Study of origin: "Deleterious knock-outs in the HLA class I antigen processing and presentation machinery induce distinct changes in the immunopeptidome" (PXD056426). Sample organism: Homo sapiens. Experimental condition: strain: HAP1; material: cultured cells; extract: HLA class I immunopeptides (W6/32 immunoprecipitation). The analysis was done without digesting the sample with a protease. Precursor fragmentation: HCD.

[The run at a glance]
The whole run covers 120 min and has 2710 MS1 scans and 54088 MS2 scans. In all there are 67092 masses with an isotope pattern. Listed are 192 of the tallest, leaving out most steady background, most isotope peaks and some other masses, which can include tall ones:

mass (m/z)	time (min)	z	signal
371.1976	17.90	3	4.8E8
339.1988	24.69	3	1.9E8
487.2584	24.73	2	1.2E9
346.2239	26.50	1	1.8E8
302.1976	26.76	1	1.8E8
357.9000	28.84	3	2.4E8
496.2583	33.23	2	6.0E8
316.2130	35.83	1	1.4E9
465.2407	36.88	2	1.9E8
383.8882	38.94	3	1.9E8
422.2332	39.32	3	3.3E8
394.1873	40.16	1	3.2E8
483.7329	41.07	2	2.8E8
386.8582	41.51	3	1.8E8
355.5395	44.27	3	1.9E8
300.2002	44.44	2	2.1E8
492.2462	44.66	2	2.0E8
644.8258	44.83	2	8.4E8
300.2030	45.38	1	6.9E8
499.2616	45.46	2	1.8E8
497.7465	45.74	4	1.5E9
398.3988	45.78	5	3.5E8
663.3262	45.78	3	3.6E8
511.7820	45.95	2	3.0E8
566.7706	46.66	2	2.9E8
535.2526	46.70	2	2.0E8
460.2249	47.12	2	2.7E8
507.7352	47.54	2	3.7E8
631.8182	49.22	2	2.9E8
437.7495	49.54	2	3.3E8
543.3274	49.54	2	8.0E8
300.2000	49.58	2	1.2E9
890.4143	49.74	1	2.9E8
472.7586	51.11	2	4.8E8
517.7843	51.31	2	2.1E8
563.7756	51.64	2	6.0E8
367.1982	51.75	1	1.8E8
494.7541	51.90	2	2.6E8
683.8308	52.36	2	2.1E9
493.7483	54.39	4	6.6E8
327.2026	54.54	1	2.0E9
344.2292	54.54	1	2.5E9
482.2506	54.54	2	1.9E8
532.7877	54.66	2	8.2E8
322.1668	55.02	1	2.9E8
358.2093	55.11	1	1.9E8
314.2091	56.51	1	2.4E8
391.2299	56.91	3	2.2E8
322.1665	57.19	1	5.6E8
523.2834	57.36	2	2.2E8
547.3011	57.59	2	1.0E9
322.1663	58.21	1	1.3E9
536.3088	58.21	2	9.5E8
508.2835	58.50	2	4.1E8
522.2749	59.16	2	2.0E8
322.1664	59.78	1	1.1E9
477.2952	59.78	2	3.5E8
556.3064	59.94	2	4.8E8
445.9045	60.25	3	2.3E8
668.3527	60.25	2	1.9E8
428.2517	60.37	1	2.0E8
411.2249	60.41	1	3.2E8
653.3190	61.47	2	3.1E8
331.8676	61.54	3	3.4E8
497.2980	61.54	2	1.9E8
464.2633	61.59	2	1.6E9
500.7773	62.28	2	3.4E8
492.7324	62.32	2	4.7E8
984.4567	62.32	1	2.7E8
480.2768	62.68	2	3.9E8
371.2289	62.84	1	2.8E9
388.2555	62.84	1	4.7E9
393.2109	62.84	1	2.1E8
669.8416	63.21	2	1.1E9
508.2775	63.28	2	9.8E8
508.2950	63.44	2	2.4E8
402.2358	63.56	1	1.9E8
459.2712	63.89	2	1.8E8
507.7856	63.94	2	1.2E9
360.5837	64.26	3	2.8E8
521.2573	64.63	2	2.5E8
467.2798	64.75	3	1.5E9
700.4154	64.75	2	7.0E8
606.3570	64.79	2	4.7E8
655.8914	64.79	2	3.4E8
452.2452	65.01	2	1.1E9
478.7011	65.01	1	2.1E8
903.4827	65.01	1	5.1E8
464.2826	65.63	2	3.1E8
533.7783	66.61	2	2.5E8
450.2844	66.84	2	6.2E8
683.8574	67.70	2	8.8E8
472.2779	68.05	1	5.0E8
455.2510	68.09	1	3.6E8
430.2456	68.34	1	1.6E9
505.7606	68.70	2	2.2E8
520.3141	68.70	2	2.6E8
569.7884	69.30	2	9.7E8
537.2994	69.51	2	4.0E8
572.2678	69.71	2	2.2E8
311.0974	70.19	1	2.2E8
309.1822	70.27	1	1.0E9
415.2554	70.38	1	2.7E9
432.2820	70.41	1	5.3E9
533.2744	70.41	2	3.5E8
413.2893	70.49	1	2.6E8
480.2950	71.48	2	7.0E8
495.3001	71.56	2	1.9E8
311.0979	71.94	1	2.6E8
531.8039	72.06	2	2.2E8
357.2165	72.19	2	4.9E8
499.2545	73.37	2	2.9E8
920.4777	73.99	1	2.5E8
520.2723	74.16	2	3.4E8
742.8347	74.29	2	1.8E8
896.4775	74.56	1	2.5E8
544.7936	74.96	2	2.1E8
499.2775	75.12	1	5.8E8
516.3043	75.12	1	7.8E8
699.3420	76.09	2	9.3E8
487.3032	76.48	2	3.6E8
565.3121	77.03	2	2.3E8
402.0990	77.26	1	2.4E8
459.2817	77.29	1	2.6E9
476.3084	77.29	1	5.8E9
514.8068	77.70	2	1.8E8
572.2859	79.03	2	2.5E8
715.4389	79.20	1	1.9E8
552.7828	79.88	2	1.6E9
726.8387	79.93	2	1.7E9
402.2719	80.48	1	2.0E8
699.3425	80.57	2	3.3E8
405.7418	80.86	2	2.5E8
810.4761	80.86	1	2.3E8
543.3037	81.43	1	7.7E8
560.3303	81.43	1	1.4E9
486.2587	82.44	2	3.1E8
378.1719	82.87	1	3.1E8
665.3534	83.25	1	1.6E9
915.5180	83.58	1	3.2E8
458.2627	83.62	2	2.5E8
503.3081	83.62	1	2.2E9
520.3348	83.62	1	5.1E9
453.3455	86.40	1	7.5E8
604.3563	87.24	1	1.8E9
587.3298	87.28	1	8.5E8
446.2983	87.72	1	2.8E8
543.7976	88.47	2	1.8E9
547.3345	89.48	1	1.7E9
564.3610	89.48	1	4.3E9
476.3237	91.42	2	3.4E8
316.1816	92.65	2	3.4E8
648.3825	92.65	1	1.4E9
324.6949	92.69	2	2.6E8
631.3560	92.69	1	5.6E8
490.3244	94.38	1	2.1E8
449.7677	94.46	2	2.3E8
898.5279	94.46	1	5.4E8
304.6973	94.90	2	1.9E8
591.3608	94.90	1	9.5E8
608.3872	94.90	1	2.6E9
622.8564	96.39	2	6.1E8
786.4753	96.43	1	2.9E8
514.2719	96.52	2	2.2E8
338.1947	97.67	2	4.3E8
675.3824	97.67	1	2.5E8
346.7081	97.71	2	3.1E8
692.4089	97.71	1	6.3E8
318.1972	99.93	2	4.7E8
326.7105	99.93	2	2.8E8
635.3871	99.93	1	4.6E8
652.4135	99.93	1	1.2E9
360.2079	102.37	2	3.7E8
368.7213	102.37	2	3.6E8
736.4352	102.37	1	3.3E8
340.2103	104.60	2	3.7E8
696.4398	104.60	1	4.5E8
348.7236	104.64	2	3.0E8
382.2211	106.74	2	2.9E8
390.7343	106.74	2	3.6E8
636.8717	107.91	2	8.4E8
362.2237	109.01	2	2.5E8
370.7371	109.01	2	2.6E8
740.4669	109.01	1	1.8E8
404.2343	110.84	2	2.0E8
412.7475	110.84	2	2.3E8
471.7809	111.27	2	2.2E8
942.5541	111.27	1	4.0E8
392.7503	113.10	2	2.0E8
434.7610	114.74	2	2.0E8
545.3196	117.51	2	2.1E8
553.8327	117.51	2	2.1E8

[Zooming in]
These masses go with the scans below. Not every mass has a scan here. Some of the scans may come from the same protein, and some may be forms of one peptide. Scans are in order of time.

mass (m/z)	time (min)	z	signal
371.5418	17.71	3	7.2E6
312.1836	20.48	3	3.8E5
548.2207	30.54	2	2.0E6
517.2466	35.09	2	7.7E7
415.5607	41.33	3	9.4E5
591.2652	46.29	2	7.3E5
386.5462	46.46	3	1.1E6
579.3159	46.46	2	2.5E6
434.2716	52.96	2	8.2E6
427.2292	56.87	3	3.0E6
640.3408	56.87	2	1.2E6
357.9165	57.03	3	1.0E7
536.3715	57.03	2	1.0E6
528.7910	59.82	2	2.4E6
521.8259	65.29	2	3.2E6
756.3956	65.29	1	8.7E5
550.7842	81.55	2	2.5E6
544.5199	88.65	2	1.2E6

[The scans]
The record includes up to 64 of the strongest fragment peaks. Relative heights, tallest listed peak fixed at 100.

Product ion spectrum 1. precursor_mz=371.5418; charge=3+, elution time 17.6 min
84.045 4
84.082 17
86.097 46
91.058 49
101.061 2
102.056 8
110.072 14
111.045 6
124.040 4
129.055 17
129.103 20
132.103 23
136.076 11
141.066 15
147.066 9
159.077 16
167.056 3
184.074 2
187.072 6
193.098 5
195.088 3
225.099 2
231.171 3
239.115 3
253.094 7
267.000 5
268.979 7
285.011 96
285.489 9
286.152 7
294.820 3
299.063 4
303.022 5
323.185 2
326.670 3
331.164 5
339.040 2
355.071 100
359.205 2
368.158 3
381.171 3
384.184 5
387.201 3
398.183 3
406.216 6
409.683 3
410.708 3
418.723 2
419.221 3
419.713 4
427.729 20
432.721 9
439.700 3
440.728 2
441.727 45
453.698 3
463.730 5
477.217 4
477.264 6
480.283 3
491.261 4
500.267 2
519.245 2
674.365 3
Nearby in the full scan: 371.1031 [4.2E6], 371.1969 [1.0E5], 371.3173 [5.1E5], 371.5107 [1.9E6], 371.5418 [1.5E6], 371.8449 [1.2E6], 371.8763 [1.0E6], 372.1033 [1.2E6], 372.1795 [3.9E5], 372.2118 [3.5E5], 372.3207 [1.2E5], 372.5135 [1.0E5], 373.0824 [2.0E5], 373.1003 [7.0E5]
Putative peptide: RETKETHVL
Confidence: 0.95
Annotation: 86.097 [immonium L/I], 441.727 [b7(2+)], 132.103 [y1], 84.082 [immonium K-17], 110.072 [immonium H], 432.721 [b7-18(2+)], 102.056 [immonium E], 286.152 [b2], 84.045 [immonium E-18], 491.261 [b8(2+)], 387.201 [b3], 368.158 [int(ETH)], 231.171 [y2], 359.205 [a3]

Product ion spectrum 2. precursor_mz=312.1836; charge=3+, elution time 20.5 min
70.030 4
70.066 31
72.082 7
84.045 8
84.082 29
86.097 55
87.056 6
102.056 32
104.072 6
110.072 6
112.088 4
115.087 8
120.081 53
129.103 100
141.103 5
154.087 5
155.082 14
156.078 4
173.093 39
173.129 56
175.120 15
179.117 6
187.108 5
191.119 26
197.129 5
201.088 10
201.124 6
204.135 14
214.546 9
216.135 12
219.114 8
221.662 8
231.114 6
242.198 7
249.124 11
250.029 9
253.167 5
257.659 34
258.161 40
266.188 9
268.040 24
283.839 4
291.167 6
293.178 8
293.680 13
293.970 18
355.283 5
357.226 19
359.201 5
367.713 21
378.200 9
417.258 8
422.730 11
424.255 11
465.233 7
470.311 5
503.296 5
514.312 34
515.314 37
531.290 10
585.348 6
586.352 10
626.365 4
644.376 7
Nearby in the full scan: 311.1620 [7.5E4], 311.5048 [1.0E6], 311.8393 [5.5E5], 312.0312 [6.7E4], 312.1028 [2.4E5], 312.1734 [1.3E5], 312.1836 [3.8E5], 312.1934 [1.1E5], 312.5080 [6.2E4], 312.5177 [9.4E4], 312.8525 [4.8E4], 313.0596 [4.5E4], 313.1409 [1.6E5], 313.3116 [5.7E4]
Putative peptide: SLRISSSKG
Confidence: 0.99
Annotation: 173.129 [a2], 86.097 [immonium L/I], 84.082 [immonium K-17], 367.713 [y7(2+)], 357.226 [b3], 204.135 [y2], 424.255 [y8(2+)], 378.200 [y4], 644.376 [b6], 465.233 [y5], 291.167 [y3], 201.124 [b2], 179.117 [b3(2+)], 187.108 [y2-17], 470.311 [b4], 359.201 [y7-17(2+)], 626.365 [b6-18], 112.088 [immonium R-17]

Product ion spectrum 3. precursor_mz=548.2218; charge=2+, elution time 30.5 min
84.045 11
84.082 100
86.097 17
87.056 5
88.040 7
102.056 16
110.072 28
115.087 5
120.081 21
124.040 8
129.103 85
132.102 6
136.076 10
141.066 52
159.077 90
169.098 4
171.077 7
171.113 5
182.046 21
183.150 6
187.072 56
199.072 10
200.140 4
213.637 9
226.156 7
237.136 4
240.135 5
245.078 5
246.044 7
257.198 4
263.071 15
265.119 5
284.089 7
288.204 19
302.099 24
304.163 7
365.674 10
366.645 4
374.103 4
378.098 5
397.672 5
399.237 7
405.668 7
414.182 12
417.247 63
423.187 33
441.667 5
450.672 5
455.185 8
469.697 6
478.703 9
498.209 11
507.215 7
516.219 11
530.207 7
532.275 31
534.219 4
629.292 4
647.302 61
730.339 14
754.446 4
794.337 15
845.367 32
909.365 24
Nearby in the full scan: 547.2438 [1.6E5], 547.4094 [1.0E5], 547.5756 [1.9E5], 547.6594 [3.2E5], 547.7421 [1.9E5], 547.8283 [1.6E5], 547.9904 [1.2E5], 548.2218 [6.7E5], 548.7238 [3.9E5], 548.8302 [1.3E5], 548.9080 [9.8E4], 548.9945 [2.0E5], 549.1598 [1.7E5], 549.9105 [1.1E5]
Putative peptide: GEDM(ox)DDERL
Confidence: 0.99
Annotation: 159.077 [a2], 417.247 [y3], 647.302 [y5], 187.072 [b2], 423.187 [y7-64(2+)], 845.367 [y7-64], 532.275 [y4], 909.365 [y7], 302.099 [b3], 288.204 [y2], 86.097 [immonium L/I], 102.056 [immonium E], 794.337 [y6], 730.339 [y6-64], 516.219 [p-64(2+)], 84.045 [immonium E-18], 365.674 [y6-64(2+)], 455.185 [y7(2+)], 284.089 [b3-18], 399.237 [y3-18], 88.040 [immonium D], 132.102 [y1], 397.672 [y6(2+)], 378.098 [int(DM(ox)D)], 629.292 [y5-18]

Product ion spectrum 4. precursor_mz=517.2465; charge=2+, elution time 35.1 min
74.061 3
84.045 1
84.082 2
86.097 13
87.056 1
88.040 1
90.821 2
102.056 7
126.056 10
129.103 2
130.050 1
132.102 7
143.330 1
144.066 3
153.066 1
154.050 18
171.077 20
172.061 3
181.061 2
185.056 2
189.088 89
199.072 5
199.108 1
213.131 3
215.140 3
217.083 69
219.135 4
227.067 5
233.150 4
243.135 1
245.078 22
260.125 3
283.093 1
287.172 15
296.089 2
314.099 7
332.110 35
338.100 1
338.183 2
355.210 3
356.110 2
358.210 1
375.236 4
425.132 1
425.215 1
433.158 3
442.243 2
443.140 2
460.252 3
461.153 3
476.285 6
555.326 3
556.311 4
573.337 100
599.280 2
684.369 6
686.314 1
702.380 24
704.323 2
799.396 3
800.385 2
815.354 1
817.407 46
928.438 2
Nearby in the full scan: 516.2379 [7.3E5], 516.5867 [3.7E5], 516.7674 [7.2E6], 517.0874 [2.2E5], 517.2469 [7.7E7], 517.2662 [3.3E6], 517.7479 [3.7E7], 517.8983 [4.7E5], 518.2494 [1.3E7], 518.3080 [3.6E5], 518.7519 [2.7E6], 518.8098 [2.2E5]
Putative peptide: SEDEPTRSL
Confidence: 0.99
Annotation: 573.337 [y5], 189.088 [a2], 217.083 [b2], 817.407 [y7], 332.110 [b3], 702.380 [y6], 245.078 [int(ED)], 287.172 [y5(2+)], 86.097 [immonium L/I], 102.056 [immonium E], 314.099 [b3-18], 132.102 [y1], 684.369 [y6-18], 476.285 [y4], 227.067 [int(ED-18)], 199.072 [b2-18], 556.311 [y5-17], 375.236 [y3], 219.135 [y2], 461.153 [b4], 799.396 [y7-18], 355.210 [int(PTR)], 74.061 [immonium T], 555.326 [y5-18], 433.158 [a4], 800.385 [y7-17], 443.140 [b4-18], 928.438 [y8-18], 442.243 [int(PTRS)], 815.354 [b7], 88.040 [immonium D], 358.210 [y3-17], 199.108 [int(PT)], 84.045 [immonium E-18]

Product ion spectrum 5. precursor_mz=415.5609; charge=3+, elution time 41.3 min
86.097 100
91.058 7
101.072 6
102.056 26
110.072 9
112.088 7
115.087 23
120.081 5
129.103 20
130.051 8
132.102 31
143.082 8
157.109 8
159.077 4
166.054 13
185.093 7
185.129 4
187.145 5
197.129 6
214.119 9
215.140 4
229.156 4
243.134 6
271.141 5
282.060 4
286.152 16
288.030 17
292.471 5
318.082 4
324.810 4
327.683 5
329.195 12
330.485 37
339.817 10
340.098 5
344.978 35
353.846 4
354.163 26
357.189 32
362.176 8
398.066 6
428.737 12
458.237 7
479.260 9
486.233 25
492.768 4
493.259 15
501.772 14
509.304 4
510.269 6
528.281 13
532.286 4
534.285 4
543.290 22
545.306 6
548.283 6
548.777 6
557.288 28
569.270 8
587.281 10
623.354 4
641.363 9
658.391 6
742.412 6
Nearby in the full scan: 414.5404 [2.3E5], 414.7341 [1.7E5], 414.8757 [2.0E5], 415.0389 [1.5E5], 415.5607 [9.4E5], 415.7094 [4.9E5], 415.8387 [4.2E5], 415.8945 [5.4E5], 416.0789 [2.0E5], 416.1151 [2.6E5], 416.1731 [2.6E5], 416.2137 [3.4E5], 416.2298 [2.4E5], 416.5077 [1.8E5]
Putative peptide: REAETLREQL
Confidence: 0.99
Annotation: 86.097 [immonium L/I], 357.189 [b3], 132.102 [y1], 557.288 [b9(2+)], 102.056 [immonium E], 486.233 [b4], 286.152 [b2], 493.259 [b8(2+)], 528.281 [y4-17], 329.195 [a3], 428.737 [b7(2+)], 587.281 [b5], 641.363 [y5-17], 569.270 [b5-18], 458.237 [a4], 112.088 [immonium R-17], 545.306 [y4], 101.072 [immonium Q], 197.129 [int(TL-18)], 658.391 [y5], 742.412 [y6-17], 548.283 [b9-18(2+)], 243.134 [y2-17], 548.777 [b9-17(2+)], 187.145 [int(TL-28)], 215.140 [int(TL)]

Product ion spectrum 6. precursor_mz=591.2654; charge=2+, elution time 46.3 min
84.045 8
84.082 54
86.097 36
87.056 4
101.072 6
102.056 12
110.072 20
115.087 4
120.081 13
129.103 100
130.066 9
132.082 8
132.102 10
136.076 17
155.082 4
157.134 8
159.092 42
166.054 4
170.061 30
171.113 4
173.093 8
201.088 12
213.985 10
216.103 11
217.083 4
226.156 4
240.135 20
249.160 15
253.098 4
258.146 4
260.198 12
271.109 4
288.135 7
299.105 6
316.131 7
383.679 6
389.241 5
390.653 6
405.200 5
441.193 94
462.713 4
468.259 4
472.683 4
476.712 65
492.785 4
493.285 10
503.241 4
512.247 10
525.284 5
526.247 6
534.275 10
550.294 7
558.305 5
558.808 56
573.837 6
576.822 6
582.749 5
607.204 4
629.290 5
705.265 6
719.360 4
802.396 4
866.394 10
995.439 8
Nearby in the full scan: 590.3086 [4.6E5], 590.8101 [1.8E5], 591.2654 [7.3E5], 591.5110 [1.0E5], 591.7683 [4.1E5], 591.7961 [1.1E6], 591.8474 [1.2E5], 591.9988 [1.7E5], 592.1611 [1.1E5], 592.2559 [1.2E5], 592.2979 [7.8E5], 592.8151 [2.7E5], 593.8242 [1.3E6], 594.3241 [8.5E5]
Putative peptide: WEM(ox)NSEEKL
Confidence: 0.99
Annotation: 84.082 [immonium K-17], 159.092 [immonium W], 86.097 [immonium L/I], 102.056 [immonium E], 260.198 [y2], 132.102 [y1], 866.394 [y7], 995.439 [y8], 84.045 [immonium E-18], 316.131 [b2], 288.135 [a2], 582.749 [p-17(2+)], 389.241 [y3], 802.396 [y7-64], 87.056 [immonium N], 719.360 [y6]

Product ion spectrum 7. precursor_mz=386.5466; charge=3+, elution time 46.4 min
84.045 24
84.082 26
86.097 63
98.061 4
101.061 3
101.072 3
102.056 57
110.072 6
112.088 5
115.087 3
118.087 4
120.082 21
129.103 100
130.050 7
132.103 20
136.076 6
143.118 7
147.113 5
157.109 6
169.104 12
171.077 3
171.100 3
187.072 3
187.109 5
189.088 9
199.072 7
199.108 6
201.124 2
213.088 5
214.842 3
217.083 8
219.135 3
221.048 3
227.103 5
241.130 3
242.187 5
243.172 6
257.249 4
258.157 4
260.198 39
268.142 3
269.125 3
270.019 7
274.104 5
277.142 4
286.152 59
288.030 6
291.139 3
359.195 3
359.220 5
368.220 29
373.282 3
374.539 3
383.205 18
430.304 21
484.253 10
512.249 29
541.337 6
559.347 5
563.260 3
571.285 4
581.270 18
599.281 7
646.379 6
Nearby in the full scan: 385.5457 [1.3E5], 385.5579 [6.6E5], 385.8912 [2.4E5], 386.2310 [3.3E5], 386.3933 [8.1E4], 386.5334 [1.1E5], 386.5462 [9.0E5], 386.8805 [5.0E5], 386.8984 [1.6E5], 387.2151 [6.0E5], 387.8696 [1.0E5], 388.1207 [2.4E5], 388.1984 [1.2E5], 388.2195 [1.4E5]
Putative peptide: REPESEGIKL
Confidence: 0.99
Annotation: 86.097 [immonium L/I], 286.152 [b2], 102.056 [immonium E], 260.198 [y2], 512.249 [b4], 84.082 [immonium K-17], 84.045 [immonium E-18], 430.304 [y4], 132.103 [y1], 383.205 [b3], 581.270 [b5-18], 484.253 [a4], 189.088 [int(ES-28)], 217.083 [int(ES)], 599.281 [b5], 199.072 [int(ES-18)], 646.379 [y6], 243.172 [y2-17], 199.108 [int(EP-28)], 541.337 [y5-18], 559.347 [y5], 242.187 [y2-18], 274.104 [int(SEG)], 112.088 [immonium R-17], 227.103 [int(EP)], 258.157 [a2], 571.285 [a5], 269.125 [b2-17], 187.072 [int(EG)], 291.139 [b5-18(2+)], 373.282 [y3], 268.142 [b2-18]

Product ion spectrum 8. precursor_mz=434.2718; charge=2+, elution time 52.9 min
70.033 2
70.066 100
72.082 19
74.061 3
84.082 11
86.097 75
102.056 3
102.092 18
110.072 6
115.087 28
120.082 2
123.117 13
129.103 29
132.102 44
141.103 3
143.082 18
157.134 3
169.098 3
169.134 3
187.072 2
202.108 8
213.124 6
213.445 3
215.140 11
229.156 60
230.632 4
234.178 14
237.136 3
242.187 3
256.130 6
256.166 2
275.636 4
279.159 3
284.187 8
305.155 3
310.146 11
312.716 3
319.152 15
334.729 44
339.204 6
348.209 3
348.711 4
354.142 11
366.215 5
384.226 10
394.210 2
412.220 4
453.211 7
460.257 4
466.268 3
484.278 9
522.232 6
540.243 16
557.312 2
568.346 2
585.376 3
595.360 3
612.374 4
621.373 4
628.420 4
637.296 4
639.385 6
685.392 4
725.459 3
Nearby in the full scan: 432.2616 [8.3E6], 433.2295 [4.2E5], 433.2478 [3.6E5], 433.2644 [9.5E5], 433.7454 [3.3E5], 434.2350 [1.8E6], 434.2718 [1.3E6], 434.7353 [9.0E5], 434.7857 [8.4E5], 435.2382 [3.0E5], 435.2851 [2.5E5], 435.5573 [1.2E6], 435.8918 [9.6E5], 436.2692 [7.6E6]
Putative peptide: AAIKPGTPL
Confidence: 0.98
Annotation: 70.066 [immonium P], 86.097 [immonium L/I], 229.156 [y2], 132.102 [y1], 115.087 [a2], 143.082 [b2], 84.082 [immonium K-17], 384.226 [int(KPGT)], 484.278 [y5], 639.385 [b7], 256.130 [int(PGT)], 612.374 [y6], 621.373 [b7-18], 242.187 [int(IK)], 466.268 [y5-18], 725.459 [y7], 74.061 [immonium T], 256.166 [b3]

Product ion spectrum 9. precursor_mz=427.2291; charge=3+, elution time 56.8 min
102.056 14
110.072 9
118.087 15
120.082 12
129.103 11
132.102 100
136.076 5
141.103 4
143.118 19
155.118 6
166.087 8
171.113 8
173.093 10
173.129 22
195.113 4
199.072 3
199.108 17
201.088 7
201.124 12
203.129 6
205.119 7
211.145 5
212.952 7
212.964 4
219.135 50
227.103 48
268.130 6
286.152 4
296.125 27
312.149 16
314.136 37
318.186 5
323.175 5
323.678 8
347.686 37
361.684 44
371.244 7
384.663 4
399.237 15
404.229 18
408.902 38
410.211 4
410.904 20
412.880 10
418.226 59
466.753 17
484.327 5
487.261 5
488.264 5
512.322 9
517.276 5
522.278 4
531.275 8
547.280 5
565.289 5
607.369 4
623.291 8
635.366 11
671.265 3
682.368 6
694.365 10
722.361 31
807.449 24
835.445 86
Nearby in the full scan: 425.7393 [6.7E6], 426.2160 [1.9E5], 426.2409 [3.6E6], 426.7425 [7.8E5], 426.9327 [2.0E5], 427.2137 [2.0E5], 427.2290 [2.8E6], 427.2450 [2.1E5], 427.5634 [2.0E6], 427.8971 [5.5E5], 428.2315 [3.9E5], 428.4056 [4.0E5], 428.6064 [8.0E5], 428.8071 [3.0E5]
Putative peptide: AEHREVLPESL
Confidence: 0.99
Annotation: 132.102 [y1], 835.445 [b7], 418.226 [b7(2+)], 219.135 [y2], 227.103 [int(PE)], 361.684 [b6(2+)], 314.136 [int(PES)], 722.361 [b6], 296.125 [int(PES-18)], 807.449 [a7], 199.108 [int(PE-28)], 466.753 [b8(2+)], 312.149 [b5(2+)], 102.056 [immonium E], 201.124 [y2-18], 694.365 [a6], 173.093 [a2], 110.072 [immonium H], 531.275 [b9(2+)], 623.291 [b5], 201.088 [b2], 211.145 [int(LP)], 522.278 [int(HREV)], 286.152 [int(RE)]

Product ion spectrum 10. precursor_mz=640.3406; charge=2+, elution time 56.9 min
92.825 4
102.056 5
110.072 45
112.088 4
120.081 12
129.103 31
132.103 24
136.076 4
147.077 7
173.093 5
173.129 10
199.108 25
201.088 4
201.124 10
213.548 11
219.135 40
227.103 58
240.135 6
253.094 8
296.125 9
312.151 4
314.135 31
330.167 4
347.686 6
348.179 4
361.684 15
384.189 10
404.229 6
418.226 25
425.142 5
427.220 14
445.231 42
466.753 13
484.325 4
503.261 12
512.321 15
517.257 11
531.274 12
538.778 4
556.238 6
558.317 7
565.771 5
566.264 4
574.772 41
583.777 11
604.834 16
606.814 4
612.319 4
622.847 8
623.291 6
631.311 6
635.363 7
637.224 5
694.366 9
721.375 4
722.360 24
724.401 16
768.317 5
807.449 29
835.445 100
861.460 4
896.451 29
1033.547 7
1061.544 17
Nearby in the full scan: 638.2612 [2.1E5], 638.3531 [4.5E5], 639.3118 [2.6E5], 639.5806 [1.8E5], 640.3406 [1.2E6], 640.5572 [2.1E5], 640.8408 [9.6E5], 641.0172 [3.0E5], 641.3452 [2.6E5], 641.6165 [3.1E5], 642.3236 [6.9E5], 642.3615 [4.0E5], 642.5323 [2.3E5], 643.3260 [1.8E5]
Same neutral mass as scan 9, at another charge and at about the same time. Shared peaks include that scan's b6, b6(2+), b7, b7(2+), b8(2+), b9(2+), y1 and y2.
Putative peptide: AEHREVLPESL
Confidence: 0.99
Annotation: 835.445 [b7], 227.103 [int(PE)], 110.072 [immonium H], 445.231 [y4], 219.135 [y2], 314.135 [int(PES)], 807.449 [a7], 418.226 [b7(2+)], 199.108 [int(PE-28)], 132.103 [y1], 722.360 [b6], 1061.544 [b9], 361.684 [b6(2+)], 427.220 [y4-18], 466.753 [b8(2+)], 531.274 [b9(2+)], 201.124 [y2-18], 296.125 [int(PES-18)], 694.366 [a6], 1033.547 [a9], 558.317 [y5], 623.291 [b5], 102.056 [immonium E], 173.093 [a2], 312.151 [b5(2+)], 348.179 [y3], 112.088 [immonium R-17], 330.167 [y3-18], 201.088 [b2]

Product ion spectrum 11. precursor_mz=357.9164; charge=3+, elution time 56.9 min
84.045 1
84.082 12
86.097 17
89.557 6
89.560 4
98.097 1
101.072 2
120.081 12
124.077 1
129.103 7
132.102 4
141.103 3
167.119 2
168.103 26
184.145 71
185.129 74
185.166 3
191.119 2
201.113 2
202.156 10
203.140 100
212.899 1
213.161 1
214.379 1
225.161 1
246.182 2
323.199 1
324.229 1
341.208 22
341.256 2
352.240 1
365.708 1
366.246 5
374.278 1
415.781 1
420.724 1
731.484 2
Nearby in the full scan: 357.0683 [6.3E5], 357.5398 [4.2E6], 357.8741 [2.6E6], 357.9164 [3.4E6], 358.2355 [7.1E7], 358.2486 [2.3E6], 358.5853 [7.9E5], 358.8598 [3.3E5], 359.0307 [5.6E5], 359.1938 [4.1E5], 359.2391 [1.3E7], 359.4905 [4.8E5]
Putative peptide: KLVPFLKKV
Confidence: 0.90
Annotation: 86.097 [immonium L/I], 84.082 [immonium K-17], 120.081 [immonium F], 366.246 [y6(2+)], 246.182 [y2], 731.484 [y6], 341.256 [b3], 374.278 [y3], 225.161 [b2-17], 324.229 [b3-17], 352.240 [p-17(3+)], 415.781 [y7(2+)]

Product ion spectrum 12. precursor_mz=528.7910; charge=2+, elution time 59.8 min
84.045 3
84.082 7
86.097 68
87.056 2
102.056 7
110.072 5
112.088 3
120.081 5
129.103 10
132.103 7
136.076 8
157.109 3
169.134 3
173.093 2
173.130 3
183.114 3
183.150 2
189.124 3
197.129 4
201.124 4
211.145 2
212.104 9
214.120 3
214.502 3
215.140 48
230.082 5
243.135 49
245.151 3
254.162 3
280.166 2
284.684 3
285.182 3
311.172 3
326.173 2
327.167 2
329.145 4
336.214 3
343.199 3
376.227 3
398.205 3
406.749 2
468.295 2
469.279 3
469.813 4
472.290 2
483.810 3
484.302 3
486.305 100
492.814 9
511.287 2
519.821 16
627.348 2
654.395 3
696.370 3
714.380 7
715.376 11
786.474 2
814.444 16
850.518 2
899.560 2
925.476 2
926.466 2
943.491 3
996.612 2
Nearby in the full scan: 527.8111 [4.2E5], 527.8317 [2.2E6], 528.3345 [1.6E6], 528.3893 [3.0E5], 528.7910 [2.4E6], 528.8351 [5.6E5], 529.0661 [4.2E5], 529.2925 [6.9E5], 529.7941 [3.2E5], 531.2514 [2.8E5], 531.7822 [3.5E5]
Putative peptide: LEVNDPRTL
Confidence: 0.99
Annotation: 486.305 [y4], 86.097 [immonium L/I], 243.135 [b2], 215.140 [a2], 814.444 [y7], 715.376 [y6], 132.103 [y1], 102.056 [immonium E], 329.145 [int(VND)], 214.120 [int(VN)], 943.491 [y8], 112.088 [immonium R-17], 254.162 [int(PR)], 84.045 [immonium E-18], 469.279 [y4-17], 468.295 [y4-18], 87.056 [immonium N], 925.476 [b8], 926.466 [y8-17]

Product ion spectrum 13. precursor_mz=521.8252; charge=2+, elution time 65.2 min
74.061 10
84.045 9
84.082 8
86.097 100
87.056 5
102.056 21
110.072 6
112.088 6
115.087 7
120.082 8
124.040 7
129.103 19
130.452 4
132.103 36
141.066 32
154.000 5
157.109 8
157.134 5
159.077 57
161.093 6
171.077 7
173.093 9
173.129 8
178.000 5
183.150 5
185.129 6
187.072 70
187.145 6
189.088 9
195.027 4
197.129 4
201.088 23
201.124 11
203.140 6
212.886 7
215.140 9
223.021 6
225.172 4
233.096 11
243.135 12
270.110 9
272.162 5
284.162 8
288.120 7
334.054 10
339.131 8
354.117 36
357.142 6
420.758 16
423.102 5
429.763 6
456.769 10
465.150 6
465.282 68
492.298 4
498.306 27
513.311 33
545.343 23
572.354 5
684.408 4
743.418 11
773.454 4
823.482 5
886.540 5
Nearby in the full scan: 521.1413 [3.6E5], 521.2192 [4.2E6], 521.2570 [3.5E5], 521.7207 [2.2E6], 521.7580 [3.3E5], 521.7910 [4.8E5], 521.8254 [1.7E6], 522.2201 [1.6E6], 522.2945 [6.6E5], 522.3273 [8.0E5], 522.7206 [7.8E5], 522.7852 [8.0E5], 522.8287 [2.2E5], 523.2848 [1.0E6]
Putative peptide: RLLDSVRAI
Confidence: 0.99
Annotation: 86.097 [immonium L/I], 132.103 [y1], 513.311 [p-17(2+)], 498.306 [b4], 545.343 [y5], 420.758 [b7(2+)], 203.140 [y2], 185.129 [y2-18], 112.088 [immonium R-17], 886.540 [y8], 823.482 [b7-17], 773.454 [y7], 684.408 [b6]

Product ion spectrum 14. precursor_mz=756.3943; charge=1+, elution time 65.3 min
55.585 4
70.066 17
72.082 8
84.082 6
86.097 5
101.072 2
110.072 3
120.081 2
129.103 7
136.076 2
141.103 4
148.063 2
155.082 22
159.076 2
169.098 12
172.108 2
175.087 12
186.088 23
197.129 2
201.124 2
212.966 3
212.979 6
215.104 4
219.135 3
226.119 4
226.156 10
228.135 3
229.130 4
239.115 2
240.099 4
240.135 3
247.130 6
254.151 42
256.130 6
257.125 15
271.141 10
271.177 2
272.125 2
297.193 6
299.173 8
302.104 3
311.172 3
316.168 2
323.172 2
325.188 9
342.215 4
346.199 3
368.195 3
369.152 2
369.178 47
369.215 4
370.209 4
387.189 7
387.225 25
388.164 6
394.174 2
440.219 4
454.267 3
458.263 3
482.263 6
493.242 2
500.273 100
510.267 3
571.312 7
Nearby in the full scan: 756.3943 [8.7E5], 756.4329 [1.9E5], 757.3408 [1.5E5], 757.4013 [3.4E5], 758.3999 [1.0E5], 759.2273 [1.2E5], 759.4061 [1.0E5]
Putative peptide: NAAPGVDL
Confidence: 0.98
Annotation: 500.273 [y5], 369.178 [int(PGVD)], 254.151 [int(PGV)], 186.088 [b2], 70.066 [immonium P], 257.125 [b3], 325.188 [int(APGV)], 72.082 [immonium V], 571.312 [y6], 482.263 [y5-18], 247.130 [y2], 86.097 [immonium L/I], 226.119 [int(APG)], 229.130 [a3], 510.267 [b6], 346.199 [y3], 240.135 [int(AAP)], 394.174 [b5-17], 272.125 [int(GVD)], 493.242 [b6-17]

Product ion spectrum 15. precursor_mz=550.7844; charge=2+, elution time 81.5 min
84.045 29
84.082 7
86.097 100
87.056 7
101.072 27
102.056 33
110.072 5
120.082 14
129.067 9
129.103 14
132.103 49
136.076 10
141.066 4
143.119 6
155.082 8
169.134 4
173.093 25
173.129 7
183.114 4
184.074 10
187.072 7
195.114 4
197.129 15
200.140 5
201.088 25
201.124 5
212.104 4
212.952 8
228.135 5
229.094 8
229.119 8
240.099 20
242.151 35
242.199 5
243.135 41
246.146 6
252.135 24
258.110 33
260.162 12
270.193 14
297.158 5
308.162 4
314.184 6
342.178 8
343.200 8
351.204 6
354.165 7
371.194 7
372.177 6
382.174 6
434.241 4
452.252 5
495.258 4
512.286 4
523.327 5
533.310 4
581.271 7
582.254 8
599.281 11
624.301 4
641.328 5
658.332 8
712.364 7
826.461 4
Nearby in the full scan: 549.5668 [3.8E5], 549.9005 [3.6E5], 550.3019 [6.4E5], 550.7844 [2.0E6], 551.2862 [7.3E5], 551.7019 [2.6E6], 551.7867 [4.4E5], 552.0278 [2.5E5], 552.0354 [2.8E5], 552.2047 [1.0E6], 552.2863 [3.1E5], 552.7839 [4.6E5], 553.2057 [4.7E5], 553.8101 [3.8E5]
Putative peptide: AEGLGGNIEQL
Confidence: 0.99
Annotation: 86.097 [immonium L/I], 132.103 [y1], 243.135 [y2-17], 242.151 [y2-18], 258.110 [b3], 102.056 [immonium E], 84.045 [immonium E-18], 101.072 [immonium Q], 201.088 [b2], 173.093 [a2], 240.099 [b3-18], 260.162 [y2], 599.281 [b7], 229.094 [int(GGN)], 342.178 [int(LGGN)], 582.254 [b7-17], 343.200 [a4], 712.364 [b8], 371.194 [b4], 581.271 [b7-18], 87.056 [immonium N], 187.072 [int(EG)], 372.177 [y3-17], 228.135 [int(NI)], 200.140 [int(NI-28)]

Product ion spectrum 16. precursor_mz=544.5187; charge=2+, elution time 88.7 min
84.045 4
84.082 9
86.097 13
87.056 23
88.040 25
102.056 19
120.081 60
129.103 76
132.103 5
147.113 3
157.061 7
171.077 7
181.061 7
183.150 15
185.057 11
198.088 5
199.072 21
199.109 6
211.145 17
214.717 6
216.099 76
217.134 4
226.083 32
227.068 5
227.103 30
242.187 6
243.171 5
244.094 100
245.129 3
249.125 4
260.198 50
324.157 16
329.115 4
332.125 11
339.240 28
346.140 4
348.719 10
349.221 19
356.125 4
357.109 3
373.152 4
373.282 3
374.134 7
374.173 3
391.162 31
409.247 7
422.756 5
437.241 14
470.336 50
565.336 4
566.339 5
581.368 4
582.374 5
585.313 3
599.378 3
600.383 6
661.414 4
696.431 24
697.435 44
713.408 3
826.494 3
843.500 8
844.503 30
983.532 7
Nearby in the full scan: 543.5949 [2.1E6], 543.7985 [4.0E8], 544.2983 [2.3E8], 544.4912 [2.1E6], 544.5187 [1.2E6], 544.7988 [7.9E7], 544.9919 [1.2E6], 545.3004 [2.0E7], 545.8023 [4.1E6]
Putative peptide: unassigned
Some peaks fit a peptide that may have been co-isolated: NEFPEPIKL, charge 2, m/z 543.80; its peaks: 132.103 [y1], 244.094 [b2], 260.198 [y2], 373.282 [y3], 391.162 [b3], 470.336 [y4], 599.378 [y5], 696.431 [y6], 843.500 [y7]

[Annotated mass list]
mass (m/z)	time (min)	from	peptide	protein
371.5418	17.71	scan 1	RETKETHVL	CELSR1
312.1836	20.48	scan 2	SLRISSSKG	KRT10 (or a close relative), a contaminant
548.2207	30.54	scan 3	GEDM(ox)DDERL	PABPC1 (or a close relative)
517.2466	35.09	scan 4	SEDEPTRSL	TNPO1 (or a close relative)
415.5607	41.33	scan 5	REAETLREQL	CUX1
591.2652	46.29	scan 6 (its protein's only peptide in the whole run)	WEM(ox)NSEEKL	FKBP4 (rests on one peptide)
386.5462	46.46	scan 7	REPESEGIKL	SECISBP2
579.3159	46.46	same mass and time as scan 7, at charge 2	REPESEGIKL	SECISBP2
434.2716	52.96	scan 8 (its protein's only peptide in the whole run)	AAIKPGTPL	MRPL3 (rests on one peptide)
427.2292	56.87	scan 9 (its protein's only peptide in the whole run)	AEHREVLPESL	HAUS6 (rests on one peptide)
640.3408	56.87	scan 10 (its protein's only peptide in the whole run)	AEHREVLPESL	HAUS6 (rests on one peptide)
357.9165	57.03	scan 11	KLVPFLKKV	GSPT1 (or a close relative)
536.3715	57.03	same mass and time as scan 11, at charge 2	KLVPFLKKV	GSPT1 (or a close relative)
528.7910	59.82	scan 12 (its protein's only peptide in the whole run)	LEVNDPRTL	PPP2R3A (rests on one peptide)
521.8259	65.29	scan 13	RLLDSVRAI	GEMIN4
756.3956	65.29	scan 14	NAAPGVDL	KRT10 (or a close relative), a contaminant
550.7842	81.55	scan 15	AEGLGGNIEQL	TNPO1
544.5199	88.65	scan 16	not assigned	-

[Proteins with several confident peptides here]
- Scans 2 and 14: 2 peptides of Keratin, type I cytoskeletal 10 (KRT10, P13645), a common contaminant. These scans cover residues 33-41 and 307-314 of its 584 residues. 1 of the peptides could also come from a close relative.
- Scans 4 and 15: 2 peptides of Transportin-1 (TNPO1, Q92973). These scans cover residues 67-75 and 660-670 of its 898 residues. 1 of the peptides could also come from a close relative.